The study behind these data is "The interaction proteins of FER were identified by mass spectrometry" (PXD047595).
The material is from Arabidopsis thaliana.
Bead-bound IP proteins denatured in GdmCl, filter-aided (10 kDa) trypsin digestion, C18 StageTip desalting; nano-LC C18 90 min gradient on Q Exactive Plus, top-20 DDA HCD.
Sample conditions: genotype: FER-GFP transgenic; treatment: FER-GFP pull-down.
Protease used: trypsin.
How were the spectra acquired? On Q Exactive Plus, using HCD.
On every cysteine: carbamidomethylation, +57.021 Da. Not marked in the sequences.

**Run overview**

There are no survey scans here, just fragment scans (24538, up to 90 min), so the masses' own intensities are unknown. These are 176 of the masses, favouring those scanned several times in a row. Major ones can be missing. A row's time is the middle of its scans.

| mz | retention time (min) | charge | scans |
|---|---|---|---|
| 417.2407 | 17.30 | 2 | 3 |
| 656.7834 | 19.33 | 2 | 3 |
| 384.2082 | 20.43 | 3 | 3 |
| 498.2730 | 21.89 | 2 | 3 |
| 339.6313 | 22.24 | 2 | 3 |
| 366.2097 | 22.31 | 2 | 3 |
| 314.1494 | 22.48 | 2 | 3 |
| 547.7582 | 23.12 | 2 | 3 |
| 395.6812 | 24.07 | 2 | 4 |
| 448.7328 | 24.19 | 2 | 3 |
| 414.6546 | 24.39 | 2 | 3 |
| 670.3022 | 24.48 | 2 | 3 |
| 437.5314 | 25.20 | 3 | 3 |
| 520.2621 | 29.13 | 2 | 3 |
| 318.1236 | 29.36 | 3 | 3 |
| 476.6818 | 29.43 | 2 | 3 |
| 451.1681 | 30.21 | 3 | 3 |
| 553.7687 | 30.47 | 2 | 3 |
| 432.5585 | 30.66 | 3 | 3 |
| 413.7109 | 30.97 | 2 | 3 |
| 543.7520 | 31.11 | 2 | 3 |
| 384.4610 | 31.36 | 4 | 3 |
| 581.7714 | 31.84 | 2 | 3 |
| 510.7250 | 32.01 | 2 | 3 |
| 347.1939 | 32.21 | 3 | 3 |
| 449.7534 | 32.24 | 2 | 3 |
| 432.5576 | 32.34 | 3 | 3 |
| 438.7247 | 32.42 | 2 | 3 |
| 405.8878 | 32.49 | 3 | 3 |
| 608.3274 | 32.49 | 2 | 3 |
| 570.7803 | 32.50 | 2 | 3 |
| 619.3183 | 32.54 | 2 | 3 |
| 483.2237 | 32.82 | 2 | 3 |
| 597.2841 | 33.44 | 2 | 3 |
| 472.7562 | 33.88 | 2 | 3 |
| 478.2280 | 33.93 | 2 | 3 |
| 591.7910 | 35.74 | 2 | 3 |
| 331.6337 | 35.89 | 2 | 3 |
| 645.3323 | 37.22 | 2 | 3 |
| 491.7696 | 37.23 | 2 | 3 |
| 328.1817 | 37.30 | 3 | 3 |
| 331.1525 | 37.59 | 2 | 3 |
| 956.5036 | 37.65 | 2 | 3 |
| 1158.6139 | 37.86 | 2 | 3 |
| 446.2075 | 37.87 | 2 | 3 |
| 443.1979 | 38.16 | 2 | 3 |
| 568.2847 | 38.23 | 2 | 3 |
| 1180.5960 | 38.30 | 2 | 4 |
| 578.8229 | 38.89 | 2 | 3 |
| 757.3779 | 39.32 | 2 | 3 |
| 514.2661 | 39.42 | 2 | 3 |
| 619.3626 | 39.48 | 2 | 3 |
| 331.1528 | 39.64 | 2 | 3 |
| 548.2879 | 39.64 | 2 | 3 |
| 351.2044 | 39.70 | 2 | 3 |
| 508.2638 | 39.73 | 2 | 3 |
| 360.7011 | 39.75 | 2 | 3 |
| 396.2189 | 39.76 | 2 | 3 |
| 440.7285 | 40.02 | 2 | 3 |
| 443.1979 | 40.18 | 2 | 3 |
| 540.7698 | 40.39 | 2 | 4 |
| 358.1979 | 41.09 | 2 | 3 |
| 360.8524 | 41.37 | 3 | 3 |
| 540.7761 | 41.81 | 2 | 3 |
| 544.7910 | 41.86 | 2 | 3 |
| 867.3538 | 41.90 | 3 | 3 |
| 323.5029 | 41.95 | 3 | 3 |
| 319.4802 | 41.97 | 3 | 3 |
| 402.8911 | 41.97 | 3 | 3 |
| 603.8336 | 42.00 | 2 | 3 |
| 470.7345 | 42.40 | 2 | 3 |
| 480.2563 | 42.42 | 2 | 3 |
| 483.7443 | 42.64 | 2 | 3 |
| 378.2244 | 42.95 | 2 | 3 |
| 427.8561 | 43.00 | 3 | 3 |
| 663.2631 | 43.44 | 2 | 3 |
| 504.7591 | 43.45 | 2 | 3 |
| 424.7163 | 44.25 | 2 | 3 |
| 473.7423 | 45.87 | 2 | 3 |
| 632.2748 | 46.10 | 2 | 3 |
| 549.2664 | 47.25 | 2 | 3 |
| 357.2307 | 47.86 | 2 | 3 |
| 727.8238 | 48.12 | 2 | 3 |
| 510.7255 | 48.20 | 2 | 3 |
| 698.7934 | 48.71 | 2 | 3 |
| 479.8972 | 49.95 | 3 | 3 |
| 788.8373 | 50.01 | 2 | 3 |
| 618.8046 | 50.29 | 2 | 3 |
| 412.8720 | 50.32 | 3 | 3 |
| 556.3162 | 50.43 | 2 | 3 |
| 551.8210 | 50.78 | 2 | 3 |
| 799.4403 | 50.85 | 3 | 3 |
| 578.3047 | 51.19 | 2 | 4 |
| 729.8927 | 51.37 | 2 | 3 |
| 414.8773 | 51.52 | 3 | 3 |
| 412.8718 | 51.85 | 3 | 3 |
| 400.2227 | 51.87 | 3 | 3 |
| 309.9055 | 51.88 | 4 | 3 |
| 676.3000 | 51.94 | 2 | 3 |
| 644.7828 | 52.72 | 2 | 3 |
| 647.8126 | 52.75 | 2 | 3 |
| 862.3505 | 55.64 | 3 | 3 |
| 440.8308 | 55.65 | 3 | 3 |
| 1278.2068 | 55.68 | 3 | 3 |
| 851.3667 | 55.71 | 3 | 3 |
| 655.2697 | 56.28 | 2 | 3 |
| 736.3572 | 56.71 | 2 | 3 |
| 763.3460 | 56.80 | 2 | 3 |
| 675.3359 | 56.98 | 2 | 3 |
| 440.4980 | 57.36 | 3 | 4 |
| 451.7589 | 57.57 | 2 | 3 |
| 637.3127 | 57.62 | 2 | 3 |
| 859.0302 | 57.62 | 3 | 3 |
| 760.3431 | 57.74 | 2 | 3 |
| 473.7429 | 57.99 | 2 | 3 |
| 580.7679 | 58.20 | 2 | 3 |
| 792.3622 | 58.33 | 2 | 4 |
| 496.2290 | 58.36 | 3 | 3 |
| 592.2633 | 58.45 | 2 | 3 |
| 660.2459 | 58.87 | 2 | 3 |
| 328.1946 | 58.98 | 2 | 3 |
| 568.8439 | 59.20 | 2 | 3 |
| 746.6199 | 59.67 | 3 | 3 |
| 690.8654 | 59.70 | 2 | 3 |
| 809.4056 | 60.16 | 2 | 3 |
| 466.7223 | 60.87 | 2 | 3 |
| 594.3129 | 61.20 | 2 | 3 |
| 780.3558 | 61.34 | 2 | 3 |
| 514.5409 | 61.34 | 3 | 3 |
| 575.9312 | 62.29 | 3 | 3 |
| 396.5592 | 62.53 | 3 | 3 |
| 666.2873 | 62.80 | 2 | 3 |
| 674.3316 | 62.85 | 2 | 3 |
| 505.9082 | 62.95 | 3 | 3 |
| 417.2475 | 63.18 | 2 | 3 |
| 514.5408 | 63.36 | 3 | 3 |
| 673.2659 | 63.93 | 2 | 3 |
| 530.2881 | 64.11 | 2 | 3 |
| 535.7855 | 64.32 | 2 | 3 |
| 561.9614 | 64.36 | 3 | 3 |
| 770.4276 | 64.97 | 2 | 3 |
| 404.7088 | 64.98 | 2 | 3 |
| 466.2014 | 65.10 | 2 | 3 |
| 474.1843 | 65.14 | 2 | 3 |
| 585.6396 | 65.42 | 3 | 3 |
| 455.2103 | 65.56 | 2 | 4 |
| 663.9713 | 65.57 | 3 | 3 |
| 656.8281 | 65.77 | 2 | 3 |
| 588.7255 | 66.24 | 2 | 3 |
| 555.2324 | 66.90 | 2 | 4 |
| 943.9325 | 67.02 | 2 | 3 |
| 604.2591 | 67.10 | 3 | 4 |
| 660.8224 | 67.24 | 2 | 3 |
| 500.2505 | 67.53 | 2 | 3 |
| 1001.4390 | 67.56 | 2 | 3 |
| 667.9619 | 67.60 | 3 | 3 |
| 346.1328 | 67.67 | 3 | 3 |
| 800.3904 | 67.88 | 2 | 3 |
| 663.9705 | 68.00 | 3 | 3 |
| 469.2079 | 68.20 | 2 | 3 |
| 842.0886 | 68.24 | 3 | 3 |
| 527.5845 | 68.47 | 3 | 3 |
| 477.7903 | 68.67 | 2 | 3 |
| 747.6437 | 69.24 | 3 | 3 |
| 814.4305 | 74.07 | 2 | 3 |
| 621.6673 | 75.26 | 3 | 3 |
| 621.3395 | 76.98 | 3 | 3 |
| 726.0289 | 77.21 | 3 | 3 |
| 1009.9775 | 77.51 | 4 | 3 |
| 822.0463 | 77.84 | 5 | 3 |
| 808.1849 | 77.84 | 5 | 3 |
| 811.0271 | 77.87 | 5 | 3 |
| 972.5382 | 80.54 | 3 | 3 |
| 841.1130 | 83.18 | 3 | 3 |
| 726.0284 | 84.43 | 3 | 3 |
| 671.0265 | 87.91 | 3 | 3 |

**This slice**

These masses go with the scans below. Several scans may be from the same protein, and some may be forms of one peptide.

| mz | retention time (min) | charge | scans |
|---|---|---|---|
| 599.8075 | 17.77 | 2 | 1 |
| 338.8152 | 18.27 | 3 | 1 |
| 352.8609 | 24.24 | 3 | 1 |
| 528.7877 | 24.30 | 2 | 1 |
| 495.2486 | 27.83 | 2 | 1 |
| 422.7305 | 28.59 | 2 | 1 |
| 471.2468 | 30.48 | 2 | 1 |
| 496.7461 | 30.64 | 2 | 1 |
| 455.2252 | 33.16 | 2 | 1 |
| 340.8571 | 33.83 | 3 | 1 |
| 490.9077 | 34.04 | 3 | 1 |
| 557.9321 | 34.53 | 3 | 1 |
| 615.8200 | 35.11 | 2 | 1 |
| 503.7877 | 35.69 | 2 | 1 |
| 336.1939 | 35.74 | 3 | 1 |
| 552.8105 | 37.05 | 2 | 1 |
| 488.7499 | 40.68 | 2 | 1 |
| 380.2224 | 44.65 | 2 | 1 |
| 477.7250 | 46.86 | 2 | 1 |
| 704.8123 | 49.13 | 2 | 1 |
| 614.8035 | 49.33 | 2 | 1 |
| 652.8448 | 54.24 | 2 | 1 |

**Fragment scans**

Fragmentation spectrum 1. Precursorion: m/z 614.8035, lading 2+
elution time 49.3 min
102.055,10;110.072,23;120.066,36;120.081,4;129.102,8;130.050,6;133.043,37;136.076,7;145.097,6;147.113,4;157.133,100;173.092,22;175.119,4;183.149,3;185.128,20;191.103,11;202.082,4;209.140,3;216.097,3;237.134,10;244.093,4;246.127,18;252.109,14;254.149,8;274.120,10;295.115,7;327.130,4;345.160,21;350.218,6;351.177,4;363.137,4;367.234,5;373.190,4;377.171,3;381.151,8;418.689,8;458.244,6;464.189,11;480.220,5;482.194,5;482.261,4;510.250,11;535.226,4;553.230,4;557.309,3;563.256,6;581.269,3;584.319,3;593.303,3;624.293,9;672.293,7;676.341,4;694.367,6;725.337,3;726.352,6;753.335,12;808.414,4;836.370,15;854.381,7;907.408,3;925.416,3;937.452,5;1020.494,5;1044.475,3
ID: AICIVHNETAT (99%)
Protein: Serine--glyoxylate aminotransferase (AGT1, Q56YA5)
Peak labels:
157.133 → a2
133.043 → imm. C(cam)
120.066 → y1
110.072 → imm. H
173.092 → y2-H2O
345.160 → b3
185.128 → b2
246.127 → internal IC-CO
252.109 → internal HN
510.250 → internal CIVH
191.103 → y2
274.120 → internal IC
237.134 → internal VH
102.055 → y1-H2O
381.151 → internal HNE
672.293 → y6
458.244 → b4
694.367 → b6
350.218 → internal IVH
937.452 → b8
480.220 → internal VHNE
1020.494 → b9-H2O
373.190 → internal CIV
351.177 → internal VHN
244.093 → internal NE
808.414 → b7
1044.475 → y9
209.140 → internal VH-CO
557.309 → b5
216.097 → internal NE-CO

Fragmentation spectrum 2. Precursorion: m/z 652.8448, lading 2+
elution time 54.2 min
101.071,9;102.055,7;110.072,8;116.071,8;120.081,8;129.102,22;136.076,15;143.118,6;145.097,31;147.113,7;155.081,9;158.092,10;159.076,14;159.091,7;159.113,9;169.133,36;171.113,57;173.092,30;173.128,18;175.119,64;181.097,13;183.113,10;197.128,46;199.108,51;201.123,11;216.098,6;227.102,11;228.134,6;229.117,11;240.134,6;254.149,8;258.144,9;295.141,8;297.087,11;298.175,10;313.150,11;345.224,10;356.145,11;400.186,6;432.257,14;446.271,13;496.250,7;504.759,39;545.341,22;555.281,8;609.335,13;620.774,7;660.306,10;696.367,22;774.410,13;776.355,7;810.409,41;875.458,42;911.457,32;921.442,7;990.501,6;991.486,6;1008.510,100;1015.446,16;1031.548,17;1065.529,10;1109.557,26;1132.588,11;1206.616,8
ID: TATGVTNDISAVR (99%)
Protein: Serine--glyoxylate aminotransferase (AGT1, Q56YA5)
Peak labels:
175.119 → y1
875.458 → y8
145.097 → a2
173.092 → b2
545.341 → y5
1031.548 → y10
432.257 → y4
774.410 → y7
313.150 → b4-H2O
1132.588 → y11
158.092 → y1-NH3
345.224 → y3
155.081 → b2-H2O
258.144 → internal TGV
240.134 → internal TGV-H2O

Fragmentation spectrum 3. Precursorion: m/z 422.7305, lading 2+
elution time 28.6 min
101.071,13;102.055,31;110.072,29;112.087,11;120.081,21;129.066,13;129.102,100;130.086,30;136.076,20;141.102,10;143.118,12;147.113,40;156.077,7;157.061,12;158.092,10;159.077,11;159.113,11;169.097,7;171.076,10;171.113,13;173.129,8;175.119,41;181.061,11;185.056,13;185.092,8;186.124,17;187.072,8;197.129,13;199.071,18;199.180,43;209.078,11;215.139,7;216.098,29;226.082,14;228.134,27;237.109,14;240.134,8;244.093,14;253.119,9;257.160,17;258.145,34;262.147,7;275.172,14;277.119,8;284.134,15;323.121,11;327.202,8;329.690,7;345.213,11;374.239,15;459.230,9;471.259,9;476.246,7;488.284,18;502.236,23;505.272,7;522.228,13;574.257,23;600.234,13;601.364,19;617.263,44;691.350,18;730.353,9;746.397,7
ID: NELNVQK (99%)
Protein: Acetolactate synthase, chloroplastic (ALS, P17597)
Peak labels:
129.102 → y1-H2O
147.113 → y1
258.145 → y2-NH3
102.055 → imm. E
130.086 → y1-NH3
216.098 → a2
601.364 → y5
488.284 → y4
257.160 → y2-H2O
374.239 → y3
244.093 → b2
226.082 → b2-H2O
275.172 → y2
101.071 → imm. Q
471.259 → y4-NH3
327.202 → internal LNV

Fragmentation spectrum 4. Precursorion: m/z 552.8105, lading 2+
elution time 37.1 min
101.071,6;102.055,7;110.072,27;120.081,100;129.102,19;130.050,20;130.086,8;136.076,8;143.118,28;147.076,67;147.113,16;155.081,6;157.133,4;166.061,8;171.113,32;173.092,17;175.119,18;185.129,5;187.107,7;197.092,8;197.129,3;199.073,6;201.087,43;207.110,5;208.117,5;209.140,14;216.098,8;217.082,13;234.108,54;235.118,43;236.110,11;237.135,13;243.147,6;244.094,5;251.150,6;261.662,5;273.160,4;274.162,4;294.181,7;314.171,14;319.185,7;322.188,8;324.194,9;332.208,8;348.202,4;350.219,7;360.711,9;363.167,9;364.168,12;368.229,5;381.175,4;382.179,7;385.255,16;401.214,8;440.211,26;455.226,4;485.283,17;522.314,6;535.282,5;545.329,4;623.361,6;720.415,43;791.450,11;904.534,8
ID: AELAPTHPIR (99%)
Protein: 14-3-3-like protein GF14 phi (GRF4, P46077) (or a close relative)
Peak labels:
720.415 → y6
201.087 → b2
110.072 → imm. H
175.119 → y1
173.092 → a2
385.255 → y3
314.171 → b3
791.450 → y7
360.711 → y6++
904.534 → y8
102.055 → imm. E
623.361 → y5
522.314 → y4
368.229 → y3-NH3
348.202 → internal HPI

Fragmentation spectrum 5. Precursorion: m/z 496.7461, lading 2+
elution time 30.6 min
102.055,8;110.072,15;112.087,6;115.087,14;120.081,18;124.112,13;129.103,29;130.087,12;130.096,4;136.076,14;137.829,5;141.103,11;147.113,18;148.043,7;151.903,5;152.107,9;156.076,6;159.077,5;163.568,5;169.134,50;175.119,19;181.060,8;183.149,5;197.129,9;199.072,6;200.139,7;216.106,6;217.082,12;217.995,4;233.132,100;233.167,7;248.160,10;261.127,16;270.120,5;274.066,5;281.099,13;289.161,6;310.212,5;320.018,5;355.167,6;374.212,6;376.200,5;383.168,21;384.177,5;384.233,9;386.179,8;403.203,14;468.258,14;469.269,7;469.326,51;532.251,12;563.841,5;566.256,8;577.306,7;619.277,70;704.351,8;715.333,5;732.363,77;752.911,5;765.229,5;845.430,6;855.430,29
ID: M[Oxidation]IISENNR (99%)
Protein: Small ribosomal subunit protein eS10z (RPS10A, Q9SW09)
Peak labels:
233.132 → a2
732.363 → y6
619.277 → y5
175.119 → y1
261.127 → b2
403.203 → y3
532.251 → y4
197.129 → b2-CH4SO
386.179 → y3-NH3
102.055 → imm. E
374.212 → b3
112.087 → imm. R-NH3
289.161 → y2
310.212 → b3-CH4SO
715.333 → y6-NH3

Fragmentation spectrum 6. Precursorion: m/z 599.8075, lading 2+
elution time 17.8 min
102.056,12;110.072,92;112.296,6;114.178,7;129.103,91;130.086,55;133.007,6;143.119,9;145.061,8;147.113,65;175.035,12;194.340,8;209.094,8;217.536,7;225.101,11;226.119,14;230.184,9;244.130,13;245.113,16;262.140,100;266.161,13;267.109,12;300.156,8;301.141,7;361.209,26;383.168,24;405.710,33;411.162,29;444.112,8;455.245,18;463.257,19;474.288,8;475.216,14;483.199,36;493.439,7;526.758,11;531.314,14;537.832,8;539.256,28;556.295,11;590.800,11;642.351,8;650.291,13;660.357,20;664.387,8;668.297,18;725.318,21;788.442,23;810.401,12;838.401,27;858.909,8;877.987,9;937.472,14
ID: SGEHKEGIVDK (99%)
Protein: Dehydrin HIRD11 (HIRD11, Q9SLJ2)
Peak labels:
262.140 → y2
110.072 → imm. H
129.103 → y1-H2O
147.113 → y1
130.086 → y1-NH3
411.162 → b4
539.256 → b5
838.401 → b8
361.209 → y3
383.168 → a4
788.442 → y7
725.318 → b7
660.357 → y6
463.257 → y8++
668.297 → b6
245.113 → y2-NH3
531.314 → y5
937.472 → b9
244.130 → y2-H2O
650.291 → b6-H2O
266.161 → y5++
102.056 → imm. E
267.109 → internal EH
526.758 → b10++
590.800 → prec-H2O++
556.295 → y10++
642.351 → y6-H2O
300.156 → internal EGI
145.061 → b2
474.288 → y4

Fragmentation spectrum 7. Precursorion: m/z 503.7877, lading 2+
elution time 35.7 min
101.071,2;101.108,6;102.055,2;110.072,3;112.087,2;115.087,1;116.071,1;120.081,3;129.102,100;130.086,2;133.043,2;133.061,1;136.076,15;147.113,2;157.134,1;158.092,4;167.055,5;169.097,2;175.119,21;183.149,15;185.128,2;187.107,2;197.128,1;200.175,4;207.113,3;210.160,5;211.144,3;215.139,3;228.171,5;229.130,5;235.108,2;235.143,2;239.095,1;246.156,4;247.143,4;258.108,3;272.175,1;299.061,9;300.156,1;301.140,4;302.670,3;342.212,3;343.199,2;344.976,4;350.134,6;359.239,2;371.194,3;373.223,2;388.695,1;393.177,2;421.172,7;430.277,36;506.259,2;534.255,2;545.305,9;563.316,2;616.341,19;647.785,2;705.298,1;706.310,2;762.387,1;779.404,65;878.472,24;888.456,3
ID: KVYADAIAR (99%)
Protein: Protein PLASTID TRANSCRIPTIONALLY ACTIVE 16, chloroplastic (PTAC16, Q9STF2)
Peak labels:
779.404 → y7
430.277 → y4
878.472 → y8
175.119 → y1
616.341 → y6
136.076 → imm. Y
545.305 → y5
421.172 → internal YADA
101.108 → a1
350.134 → internal YAD
229.130 → y2-NH3
210.160 → b2-H2O
228.171 → b2
200.175 → a2
158.092 → y1-NH3
246.156 → y2
211.144 → b2-NH3
258.108 → internal ADA
207.113 → internal YA-CO
371.194 → internal ADAI
342.212 → y3-NH3
112.087 → imm. R-NH3
373.223 → b3-H2O
359.239 → y3
185.128 → internal AI
235.108 → internal YA
157.134 → internal AI-CO
300.156 → internal DAI

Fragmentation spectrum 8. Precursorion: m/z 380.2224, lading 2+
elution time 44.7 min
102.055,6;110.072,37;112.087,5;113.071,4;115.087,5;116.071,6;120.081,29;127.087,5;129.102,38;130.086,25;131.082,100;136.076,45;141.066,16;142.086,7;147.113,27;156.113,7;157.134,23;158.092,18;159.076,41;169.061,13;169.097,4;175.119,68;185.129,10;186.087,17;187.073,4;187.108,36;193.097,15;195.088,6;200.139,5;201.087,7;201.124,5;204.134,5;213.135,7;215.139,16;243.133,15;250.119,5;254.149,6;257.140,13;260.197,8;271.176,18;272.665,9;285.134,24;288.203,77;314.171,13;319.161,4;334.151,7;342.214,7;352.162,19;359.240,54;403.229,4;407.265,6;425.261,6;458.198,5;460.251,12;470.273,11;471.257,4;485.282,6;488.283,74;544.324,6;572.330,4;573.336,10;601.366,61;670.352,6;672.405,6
ID: SALEAIR (98%)
Protein: Probable NADH dehydrogenase [ubiquinone] 1 alpha subcomplex subunit 12 (At3g03100, Q9M9M9) (or a close relative)
Peak labels:
131.082 → a2
288.203 → y2
488.283 → y4
175.119 → y1
601.366 → y5
359.240 → y3
159.076 → b2
157.134 → internal AL-CO
271.176 → y2-NH3
158.092 → y1-NH3
141.066 → b2-H2O
215.139 → internal LE-CO
243.133 → internal LE
314.171 → internal ALE
470.273 → y4-H2O
185.129 → internal AL
201.087 → internal EA
342.214 → y3-NH3
254.149 → b3-H2O
672.405 → y6
102.055 → imm. E
112.087 → imm. R-NH3
471.257 → y4-NH3

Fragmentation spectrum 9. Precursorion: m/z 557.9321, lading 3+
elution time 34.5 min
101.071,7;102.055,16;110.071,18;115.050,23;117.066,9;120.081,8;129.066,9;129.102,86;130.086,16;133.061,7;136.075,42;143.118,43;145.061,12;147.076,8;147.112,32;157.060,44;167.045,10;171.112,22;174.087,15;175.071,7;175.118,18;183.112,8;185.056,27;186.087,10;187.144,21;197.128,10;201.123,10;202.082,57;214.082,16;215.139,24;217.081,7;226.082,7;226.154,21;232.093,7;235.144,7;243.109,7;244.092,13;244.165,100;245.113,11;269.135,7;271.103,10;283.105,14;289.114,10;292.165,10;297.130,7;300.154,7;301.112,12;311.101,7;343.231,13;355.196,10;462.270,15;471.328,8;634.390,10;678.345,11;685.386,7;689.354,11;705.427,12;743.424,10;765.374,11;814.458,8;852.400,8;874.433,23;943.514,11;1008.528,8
ID: SNSGSGSSSSEAYKVPK (99%)
Protein: Protein PLASTID TRANSCRIPTIONALLY ACTIVE 16, chloroplastic (PTAC16, Q9STF2)
Peak labels:
244.165 → y2
129.102 → y1-H2O
202.082 → b2
136.075 → imm. Y
147.112 → y1
185.056 → b2-NH3
226.154 → y2-H2O
102.055 → imm. E
214.082 → internal SGS-H2O
130.086 → y1-NH3
462.270 → internal AYKV
174.087 → a2
343.231 → y3
705.427 → y6
634.390 → y5
289.114 → b3
271.103 → b3-H2O
1008.528 → y9
471.328 → y4
232.093 → internal SGS

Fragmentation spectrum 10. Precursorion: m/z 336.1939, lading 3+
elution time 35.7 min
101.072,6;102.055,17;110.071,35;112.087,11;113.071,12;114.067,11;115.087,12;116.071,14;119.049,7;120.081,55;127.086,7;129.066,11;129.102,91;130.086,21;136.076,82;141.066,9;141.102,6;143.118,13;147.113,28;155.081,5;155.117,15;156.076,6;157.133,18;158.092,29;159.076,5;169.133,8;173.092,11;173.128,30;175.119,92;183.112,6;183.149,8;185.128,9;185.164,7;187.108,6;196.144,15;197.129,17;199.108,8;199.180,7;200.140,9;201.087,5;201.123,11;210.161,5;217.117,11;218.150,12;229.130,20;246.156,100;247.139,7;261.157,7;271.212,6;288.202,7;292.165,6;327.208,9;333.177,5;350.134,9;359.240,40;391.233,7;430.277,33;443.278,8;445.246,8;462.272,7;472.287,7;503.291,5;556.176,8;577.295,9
Same neutral mass as scan 7, at another charge and at about the same time. The peaks in common include that scan's y1, y2, y3 and y4.
ID: KVYADAIAR (99%)
Protein: Protein PLASTID TRANSCRIPTIONALLY ACTIVE 16, chloroplastic (PTAC16, Q9STF2)
Peak labels:
246.156 → y2
175.119 → y1
136.076 → imm. Y
359.240 → y3
430.277 → y4
158.092 → y1-NH3
229.130 → y2-NH3
112.087 → imm. R-NH3
350.134 → internal YAD
577.295 → b5
445.246 → b4-NH3
391.233 → b3
462.272 → b4
210.161 → b2-H2O

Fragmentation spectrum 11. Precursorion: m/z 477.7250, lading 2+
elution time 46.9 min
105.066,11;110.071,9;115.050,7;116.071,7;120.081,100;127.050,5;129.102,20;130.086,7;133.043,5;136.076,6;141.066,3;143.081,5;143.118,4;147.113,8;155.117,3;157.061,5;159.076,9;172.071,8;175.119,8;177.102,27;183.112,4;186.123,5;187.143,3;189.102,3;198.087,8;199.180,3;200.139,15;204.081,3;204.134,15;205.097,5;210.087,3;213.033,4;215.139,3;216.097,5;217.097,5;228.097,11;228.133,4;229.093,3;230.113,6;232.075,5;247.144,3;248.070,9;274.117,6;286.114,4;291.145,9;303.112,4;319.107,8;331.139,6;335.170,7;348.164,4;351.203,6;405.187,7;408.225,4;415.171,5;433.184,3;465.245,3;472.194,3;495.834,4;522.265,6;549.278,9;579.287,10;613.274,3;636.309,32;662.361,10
ID: GGGFGGGGGFGK (99%)
Protein: Transmembrane protein (KRATOS, Q9LW52)
Peak labels:
120.081 → imm. F
636.309 → y8
177.102 → internal GF-CO
129.102 → y1-H2O
204.134 → y2
579.287 → y7
172.071 → b3
147.113 → y1
405.187 → a6
115.050 → b2
130.086 → y1-NH3
351.203 → y3
522.265 → y6
186.123 → y2-H2O
205.097 → internal GF
415.171 → b6-H2O
408.225 → y4
229.093 → internal GGGG
472.194 → b7-H2O
465.245 → y5
433.184 → b6

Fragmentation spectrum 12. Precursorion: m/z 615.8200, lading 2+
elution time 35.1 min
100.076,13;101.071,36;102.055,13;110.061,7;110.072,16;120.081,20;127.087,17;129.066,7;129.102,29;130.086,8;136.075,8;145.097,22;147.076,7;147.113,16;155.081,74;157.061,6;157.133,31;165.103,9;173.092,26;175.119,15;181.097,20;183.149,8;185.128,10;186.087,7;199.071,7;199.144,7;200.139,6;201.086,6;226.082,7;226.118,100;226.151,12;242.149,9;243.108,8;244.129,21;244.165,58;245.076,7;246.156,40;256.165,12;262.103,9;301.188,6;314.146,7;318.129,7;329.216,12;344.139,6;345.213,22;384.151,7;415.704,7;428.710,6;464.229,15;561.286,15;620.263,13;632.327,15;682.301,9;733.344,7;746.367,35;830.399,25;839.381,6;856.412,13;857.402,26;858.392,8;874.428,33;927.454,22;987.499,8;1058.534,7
ID: ATAIQNASETPK (99%)
Protein: Protein PLASTID TRANSCRIPTIONALLY ACTIVE 16, chloroplastic (PTAC16, Q9STF2)
Peak labels:
226.118 → b3-H2O
155.081 → b2-H2O
244.165 → y2
101.071 → imm. Q
746.367 → y7
874.428 → y8
157.133 → internal AI-CO
129.102 → y1-H2O
857.402 → y8-NH3
173.092 → b2
145.097 → a2
345.213 → y3
244.129 → b3
147.113 → y1
561.286 → y5
632.327 → y6
856.412 → y8-H2O
102.055 → imm. E
185.128 → internal AI
242.149 → internal IQ
243.108 → internal QN
130.086 → y1-NH3
314.146 → internal QNA
186.087 → internal NA
318.129 → internal SET
428.710 → y8-H2O++

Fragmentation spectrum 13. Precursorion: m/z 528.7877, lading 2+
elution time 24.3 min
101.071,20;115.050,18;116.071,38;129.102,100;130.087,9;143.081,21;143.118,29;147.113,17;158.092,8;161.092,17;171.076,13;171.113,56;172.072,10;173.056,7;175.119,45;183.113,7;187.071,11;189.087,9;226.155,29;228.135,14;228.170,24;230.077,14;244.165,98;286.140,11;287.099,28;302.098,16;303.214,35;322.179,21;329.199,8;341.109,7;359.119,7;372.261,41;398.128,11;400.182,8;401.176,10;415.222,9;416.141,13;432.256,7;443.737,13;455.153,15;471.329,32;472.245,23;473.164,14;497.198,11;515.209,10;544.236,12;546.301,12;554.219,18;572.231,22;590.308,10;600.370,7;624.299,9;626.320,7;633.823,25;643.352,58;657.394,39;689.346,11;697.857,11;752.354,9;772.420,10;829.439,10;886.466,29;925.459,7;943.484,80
ID: LGGGDGEVKPK (99%)
Protein: Transmembrane protein (Q8L8Q5)
Peak labels:
129.102 → y1-H2O
244.165 → y2
943.484 → y10
171.113 → b2
372.261 → y3
657.394 → y6
471.329 → y4
226.155 → y2-H2O
143.118 → a2
886.466 → y9
287.099 → internal GGGD
472.245 → y10++
147.113 → y1
302.098 → internal DGE
228.135 → b3
230.077 → internal GGD
443.737 → y9++
286.140 → internal GEV
829.439 → y8
172.072 → internal GGG
772.420 → y7
130.087 → y1-NH3
415.222 → y8++
400.182 → b5
329.199 → y6++
600.370 → y5
359.119 → internal GDGE

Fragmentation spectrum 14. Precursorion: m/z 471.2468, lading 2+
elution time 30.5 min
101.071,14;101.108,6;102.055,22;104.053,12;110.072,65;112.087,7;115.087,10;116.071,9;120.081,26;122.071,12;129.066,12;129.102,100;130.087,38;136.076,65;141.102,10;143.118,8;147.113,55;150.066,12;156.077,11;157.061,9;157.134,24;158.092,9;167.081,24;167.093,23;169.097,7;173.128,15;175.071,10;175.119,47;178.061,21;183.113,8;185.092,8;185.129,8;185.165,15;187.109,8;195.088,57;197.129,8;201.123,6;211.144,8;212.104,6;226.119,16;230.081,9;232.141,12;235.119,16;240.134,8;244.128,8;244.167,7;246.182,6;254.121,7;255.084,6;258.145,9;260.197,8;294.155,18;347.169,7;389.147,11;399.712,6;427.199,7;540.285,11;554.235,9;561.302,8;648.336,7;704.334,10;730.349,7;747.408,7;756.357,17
ID: GHVMEQLK (98%)
Protein: MLP-like protein 328 (MLP328, Q9ZVF3) (or a close relative)
Peak labels:
129.102 → y1-H2O
110.072 → imm. H
195.088 → b2
147.113 → y1
130.087 → y1-NH3
167.093 → a2
102.055 → imm. E
294.155 → b3
101.071 → imm. Q
104.053 → imm. M
389.147 → internal MEQ
554.235 → b5
260.197 → y2
648.336 → y5
747.408 → y6
101.108 → imm. K

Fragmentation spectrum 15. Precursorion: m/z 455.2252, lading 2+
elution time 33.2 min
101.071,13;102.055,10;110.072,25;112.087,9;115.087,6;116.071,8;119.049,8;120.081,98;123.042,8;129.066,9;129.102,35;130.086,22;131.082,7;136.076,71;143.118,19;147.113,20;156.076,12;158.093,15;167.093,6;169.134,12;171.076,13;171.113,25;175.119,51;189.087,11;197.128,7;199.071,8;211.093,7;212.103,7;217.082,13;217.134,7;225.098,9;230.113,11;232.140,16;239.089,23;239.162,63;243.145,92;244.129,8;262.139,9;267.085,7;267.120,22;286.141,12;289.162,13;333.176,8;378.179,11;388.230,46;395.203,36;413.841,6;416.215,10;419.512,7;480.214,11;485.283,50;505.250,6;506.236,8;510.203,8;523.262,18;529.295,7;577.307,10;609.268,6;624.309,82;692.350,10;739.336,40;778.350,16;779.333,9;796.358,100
ID: LGDTQYGR (99%)
Protein: Probable NADH dehydrogenase [ubiquinone] 1 alpha subcomplex subunit 12 (At3g03100, Q9M9M9)
Peak labels:
796.358 → y7
624.309 → y5
136.076 → imm. Y
175.119 → y1
739.336 → y6
395.203 → y3
171.113 → b2
143.118 → a2
523.262 → y4
232.140 → y2
778.350 → y7-H2O
158.093 → y1-NH3
101.071 → imm. Q
286.141 → b3
378.179 → y3-NH3
112.087 → imm. R-NH3
779.333 → y7-NH3
506.236 → y4-NH3
505.250 → y4-H2O

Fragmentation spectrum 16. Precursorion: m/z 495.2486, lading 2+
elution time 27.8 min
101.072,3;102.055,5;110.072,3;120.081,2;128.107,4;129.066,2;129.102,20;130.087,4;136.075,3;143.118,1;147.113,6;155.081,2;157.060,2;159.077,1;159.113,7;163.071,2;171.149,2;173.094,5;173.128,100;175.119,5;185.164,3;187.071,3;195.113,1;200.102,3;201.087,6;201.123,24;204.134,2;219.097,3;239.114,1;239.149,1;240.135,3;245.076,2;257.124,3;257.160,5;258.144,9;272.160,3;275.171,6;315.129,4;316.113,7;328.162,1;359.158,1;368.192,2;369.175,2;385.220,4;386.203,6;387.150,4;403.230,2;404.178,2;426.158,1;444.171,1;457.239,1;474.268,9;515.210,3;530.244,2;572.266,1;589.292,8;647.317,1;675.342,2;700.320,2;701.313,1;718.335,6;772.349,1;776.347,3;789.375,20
ID: SLAEDAQQK (99%)
Protein: Protein PLASTID TRANSCRIPTIONALLY ACTIVE 16, chloroplastic (PTAC16, Q9STF2)
Peak labels:
173.128 → a2
201.123 → b2
129.102 → y1-H2O
789.375 → y7
474.268 → y4
258.144 → y2-NH3
589.292 → y5
316.113 → internal AED
201.087 → internal AE
147.113 → y1
718.335 → y6
275.171 → y2
386.203 → y3-NH3
257.160 → y2-H2O
102.055 → imm. E
130.087 → y1-NH3
315.129 → internal DAQ
387.150 → internal AEDA
385.220 → y3-H2O
101.072 → imm. Q
200.102 → internal AQ
187.071 → internal DA
272.160 → b3
257.124 → internal QQ
245.076 → internal ED
403.230 → y3
700.320 → y6-H2O
457.239 → y4-NH3
701.313 → y6-NH3
772.349 → y7-NH3
159.077 → internal DA-CO
444.171 → internal EDAQ
328.162 → internal AQQ
572.266 → y5-NH3

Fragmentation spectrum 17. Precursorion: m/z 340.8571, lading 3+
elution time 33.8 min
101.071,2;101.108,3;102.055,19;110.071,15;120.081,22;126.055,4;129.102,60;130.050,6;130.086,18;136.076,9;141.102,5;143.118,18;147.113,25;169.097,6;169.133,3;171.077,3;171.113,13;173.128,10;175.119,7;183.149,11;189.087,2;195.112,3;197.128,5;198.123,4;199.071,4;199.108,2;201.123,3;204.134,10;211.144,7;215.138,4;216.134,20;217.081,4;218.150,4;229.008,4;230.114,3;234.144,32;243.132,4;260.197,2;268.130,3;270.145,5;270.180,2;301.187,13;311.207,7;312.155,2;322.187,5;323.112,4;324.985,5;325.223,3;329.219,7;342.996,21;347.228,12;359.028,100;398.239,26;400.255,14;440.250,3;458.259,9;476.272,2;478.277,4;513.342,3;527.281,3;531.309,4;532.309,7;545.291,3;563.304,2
ID: SKIESELSK (99%)
Protein: 14-3-3-like protein GF14 phi (GRF4, P46077)
Peak labels:
129.102 → y1-H2O
234.144 → y2
147.113 → y1
216.134 → b2
102.055 → imm. E
130.086 → y1-NH3
347.228 → y3
458.259 → b4
329.219 → b3
311.207 → b3-H2O
198.123 → b2-H2O
527.281 → b5-H2O
440.250 → b4-H2O
545.291 → b5
101.108 → imm. K
199.108 → b2-NH3
476.272 → y4
563.304 → y5

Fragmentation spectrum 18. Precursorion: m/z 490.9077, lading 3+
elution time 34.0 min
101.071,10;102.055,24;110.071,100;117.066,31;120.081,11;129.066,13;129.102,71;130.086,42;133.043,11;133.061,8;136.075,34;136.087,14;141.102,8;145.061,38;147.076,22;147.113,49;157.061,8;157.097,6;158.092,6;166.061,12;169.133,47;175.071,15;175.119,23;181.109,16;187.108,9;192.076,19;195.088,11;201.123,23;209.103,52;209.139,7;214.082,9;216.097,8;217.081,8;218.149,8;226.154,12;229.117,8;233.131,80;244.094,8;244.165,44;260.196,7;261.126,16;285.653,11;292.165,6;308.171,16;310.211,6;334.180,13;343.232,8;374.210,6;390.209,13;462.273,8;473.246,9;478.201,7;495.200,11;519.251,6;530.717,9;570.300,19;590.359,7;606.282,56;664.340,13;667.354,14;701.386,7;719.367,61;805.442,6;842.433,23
Against scan 9, the neutral mass is about 201.07 Da lighter. The peaks in common include that scan's y1, y2 and y3.
ID: SGSGSSSSEAYKVPK (75%)
Protein: Protein PLASTID TRANSCRIPTIONALLY ACTIVE 16, chloroplastic (PTAC16, Q9STF2), if the peptide is right
Peak labels:
129.102 → y1-H2O
147.113 → y1
244.165 → y2
130.086 → y1-NH3
145.061 → b2
136.075 → imm. Y
117.066 → a2
102.055 → imm. E
226.154 → y2-H2O
214.082 → b3-H2O
343.232 → y3

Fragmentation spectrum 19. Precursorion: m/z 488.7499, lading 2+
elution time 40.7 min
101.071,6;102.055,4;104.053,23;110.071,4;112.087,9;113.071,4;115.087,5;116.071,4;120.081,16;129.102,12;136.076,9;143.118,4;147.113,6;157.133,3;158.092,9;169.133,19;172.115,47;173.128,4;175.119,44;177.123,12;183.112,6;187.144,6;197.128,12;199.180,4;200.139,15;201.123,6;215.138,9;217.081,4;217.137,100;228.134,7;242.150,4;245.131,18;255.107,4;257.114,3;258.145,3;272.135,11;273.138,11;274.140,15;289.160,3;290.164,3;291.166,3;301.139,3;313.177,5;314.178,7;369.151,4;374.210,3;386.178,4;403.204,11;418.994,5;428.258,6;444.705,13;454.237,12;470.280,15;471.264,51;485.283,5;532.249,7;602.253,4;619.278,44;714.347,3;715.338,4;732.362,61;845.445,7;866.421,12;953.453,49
Against scan 5, the neutral mass is about 15.99 Da lighter. Recurring here: that scan's y1, y2, y3, y4, y5 and y6. Moved by the same mass: that scan's b2 to 245.131.
ID: MIISENNR (99%)
Protein: Small ribosomal subunit protein eS10z (RPS10A, Q9SW09)
Peak labels:
217.137 → a2
732.362 → y6
619.278 → y5
175.119 → y1
104.053 → imm. M
245.131 → b2
403.204 → y3
272.135 → y2-NH3
158.092 → y1-NH3
112.087 → imm. R-NH3
845.445 → y7
532.249 → y4
201.123 → internal IS
183.112 → internal IS-H2O
715.338 → y6-NH3
386.178 → y3-NH3
102.055 → imm. E
602.253 → y5-NH3
217.081 → internal SE
173.128 → internal IS-CO
714.347 → y6-H2O
289.160 → y2
301.139 → y5-H2O++

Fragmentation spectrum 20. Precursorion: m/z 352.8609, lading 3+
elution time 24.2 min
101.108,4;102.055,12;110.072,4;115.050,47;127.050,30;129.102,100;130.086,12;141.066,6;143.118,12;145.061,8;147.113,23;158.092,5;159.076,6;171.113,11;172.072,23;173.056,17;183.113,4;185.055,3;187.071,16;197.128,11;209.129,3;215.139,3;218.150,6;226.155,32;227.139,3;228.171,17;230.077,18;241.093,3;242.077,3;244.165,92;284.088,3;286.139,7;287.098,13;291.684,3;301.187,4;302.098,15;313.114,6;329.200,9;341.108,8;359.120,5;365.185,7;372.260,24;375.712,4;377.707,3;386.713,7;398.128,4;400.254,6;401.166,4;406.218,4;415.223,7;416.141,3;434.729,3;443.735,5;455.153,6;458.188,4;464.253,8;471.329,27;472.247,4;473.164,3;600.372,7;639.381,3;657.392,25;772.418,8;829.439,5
Same neutral mass as scan 13, in a different charge state and at about the same time. Shared peaks include that scan's y5, y6, y6++, y7, y8, y8++, y9++ and y10++.
ID: LGGGDGEVKPK (99%)
Protein: Transmembrane protein (Q8L8Q5)
Peak labels:
129.102 → y1-H2O
244.165 → y2
226.155 → y2-H2O
471.329 → y4
657.392 → y6
372.260 → y3
147.113 → y1
172.072 → internal GGG
230.077 → internal GGD
302.098 → internal DGE
287.098 → internal GGGD
102.055 → imm. E
130.086 → y1-NH3
143.118 → a2
171.113 → b2
329.200 → y6++
772.418 → y7
415.223 → y8++
600.372 → y5
386.713 → y7++
286.139 → internal GEV
359.120 → internal GDGE
443.735 → y9++
829.439 → y8
401.166 → internal DGEV
406.218 → y8-H2O++
101.108 → imm. K
472.247 → y10++
227.139 → y2-NH3
291.684 → y5-H2O++
377.707 → y7-H2O++
284.088 → internal DGE-H2O
639.381 → y6-H2O
434.729 → y9-H2O++

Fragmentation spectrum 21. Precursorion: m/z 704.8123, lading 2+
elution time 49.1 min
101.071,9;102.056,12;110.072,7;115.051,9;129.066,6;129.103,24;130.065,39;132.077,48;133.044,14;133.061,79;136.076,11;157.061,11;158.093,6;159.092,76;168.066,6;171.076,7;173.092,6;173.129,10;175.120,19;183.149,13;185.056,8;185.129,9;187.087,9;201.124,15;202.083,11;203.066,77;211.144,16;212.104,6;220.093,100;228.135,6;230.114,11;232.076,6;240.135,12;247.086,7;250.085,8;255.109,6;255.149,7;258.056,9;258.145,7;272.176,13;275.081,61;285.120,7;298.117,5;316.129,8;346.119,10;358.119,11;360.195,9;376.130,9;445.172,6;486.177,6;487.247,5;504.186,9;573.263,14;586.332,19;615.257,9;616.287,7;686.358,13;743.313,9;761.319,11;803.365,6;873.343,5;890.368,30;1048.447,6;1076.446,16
ID: NCTQKEEWISN (99%)
Protein: Serine--glyoxylate aminotransferase (AGT1, Q56YA5)
Peak labels:
220.093 → y2
133.061 → y1
203.066 → y2-NH3
159.092 → imm. W
275.081 → b2
890.368 → b7
1076.446 → b8
201.124 → internal IS
573.263 → internal KEEW
133.044 → imm. C(cam)
102.056 → imm. E
240.135 → internal KE-H2O
230.114 → internal TQ
202.083 → y2-H2O
358.119 → b3-H2O
761.319 → b6
173.129 → internal IS-CO
743.313 → b6-H2O
376.130 → b3
115.051 → y1-H2O
504.186 → b4
101.071 → imm. Q
615.257 → b5-NH3
258.056 → b2-NH3
316.129 → internal EW
247.086 → a2
258.145 → internal KE
445.172 → internal EEW
1048.447 → a8
486.177 → b4-H2O
212.104 → internal TQ-H2O
298.117 → internal EW-H2O
873.343 → b7-NH3

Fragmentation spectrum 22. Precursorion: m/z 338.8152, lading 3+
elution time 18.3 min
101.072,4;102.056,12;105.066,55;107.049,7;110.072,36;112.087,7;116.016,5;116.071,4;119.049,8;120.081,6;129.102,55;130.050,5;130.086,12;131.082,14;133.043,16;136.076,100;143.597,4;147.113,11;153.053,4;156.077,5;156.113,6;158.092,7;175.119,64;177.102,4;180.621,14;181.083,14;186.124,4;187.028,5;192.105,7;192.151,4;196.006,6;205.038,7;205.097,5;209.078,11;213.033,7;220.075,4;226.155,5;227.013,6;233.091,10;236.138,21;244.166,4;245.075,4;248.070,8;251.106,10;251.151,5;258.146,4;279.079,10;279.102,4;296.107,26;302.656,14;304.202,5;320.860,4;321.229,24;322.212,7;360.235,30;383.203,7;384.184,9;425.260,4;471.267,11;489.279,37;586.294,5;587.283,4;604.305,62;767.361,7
ID: SCYDEGKR (99%)
Protein: UDP-glucuronic acid decarboxylase 1 (UXS1, Q8VZC0) (or a close relative)
Peak labels:
136.076 → imm. Y
175.119 → y1
604.305 → y5
489.279 → y4
360.235 → y3
236.138 → y4-H2O++
133.043 → imm. C(cam)
180.621 → y3++
302.656 → y5++
102.056 → imm. E
471.267 → y4-H2O
384.184 → y6++
248.070 → b2
158.092 → y1-NH3
767.361 → y6
112.087 → imm. R-NH3
586.294 → y5-H2O
186.124 → internal GK
143.597 → y2-NH3++
220.075 → a2
245.075 → internal DE
587.283 → y5-NH3

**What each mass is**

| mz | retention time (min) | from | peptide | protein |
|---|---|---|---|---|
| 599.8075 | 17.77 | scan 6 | SGEHKEGIVDK | HIRD11 |
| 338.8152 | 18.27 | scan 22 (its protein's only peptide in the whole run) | SCYDEGKR | UXS1 (or a close relative) (rests on one peptide) |
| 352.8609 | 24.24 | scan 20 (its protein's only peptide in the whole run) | LGGGDGEVKPK | Transmembrane protein (Q8L8Q5) (rests on one peptide) |
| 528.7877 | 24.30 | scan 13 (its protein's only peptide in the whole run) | LGGGDGEVKPK | Transmembrane protein (Q8L8Q5) (rests on one peptide) |
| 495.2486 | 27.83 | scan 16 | SLAEDAQQK | PTAC16 |
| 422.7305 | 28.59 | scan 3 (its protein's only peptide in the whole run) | NELNVQK | ALS (rests on one peptide) |
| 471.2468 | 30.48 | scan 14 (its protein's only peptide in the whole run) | GHVMEQLK | MLP328 (or a close relative) (rests on one peptide) |
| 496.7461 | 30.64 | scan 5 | M[Oxidation]IISENNR | RPS10A |
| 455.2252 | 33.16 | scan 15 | LGDTQYGR | At3g03100 |
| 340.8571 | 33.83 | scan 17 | SKIESELSK | GRF4 |
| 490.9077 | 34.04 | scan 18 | SGSGSSSSEAYKVPK (uncertain) | PTAC16, if the peptide is right |
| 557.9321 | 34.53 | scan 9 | SNSGSGSSSSEAYKVPK | PTAC16 |
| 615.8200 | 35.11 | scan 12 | ATAIQNASETPK | PTAC16 |
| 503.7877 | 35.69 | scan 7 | KVYADAIAR | PTAC16 |
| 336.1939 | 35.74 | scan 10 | KVYADAIAR | PTAC16 |
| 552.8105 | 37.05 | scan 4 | AELAPTHPIR | GRF4 (or a close relative) |
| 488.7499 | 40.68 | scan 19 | MIISENNR | RPS10A |
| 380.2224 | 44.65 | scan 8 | SALEAIR | At3g03100 (or a close relative) |
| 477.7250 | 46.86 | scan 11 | GGGFGGGGGFGK | KRATOS |
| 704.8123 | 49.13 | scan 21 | NCTQKEEWISN | AGT1 |
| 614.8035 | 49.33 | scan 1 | AICIVHNETAT | AGT1 |
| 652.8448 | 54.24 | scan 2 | TATGVTNDISAVR | AGT1 |

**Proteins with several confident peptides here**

- Scans 1, 2 and 21: 3 peptides of Serine--glyoxylate aminotransferase (AGT1, Q56YA5). These scans cover residues 140-160 and 296-306 of its 401 residues.
- Scans 4 and 17: 2 peptides of 14-3-3-like protein GF14 phi (GRF4, P46077). These scans cover residues 96-104 and 170-179 of its 267 residues. 1 of the peptides could also come from a close relative.
- Scans 7, 9, 10, 12 and 16: 4 peptides of Protein PLASTID TRANSCRIPTIONALLY ACTIVE 16, chloroplastic (PTAC16, Q9STF2). These scans cover residues 282-298, 347-355, 395-403 and 435-446 of its 510 residues. Scan 18 may belong here too.
- Scans 8 and 15: 2 peptides of Probable NADH dehydrogenase [ubiquinone] 1 alpha subcomplex subunit 12 (At3g03100, Q9M9M9). These scans cover residues 8-14 and 65-72 of its 159 residues. 1 of the peptides could also come from a close relative.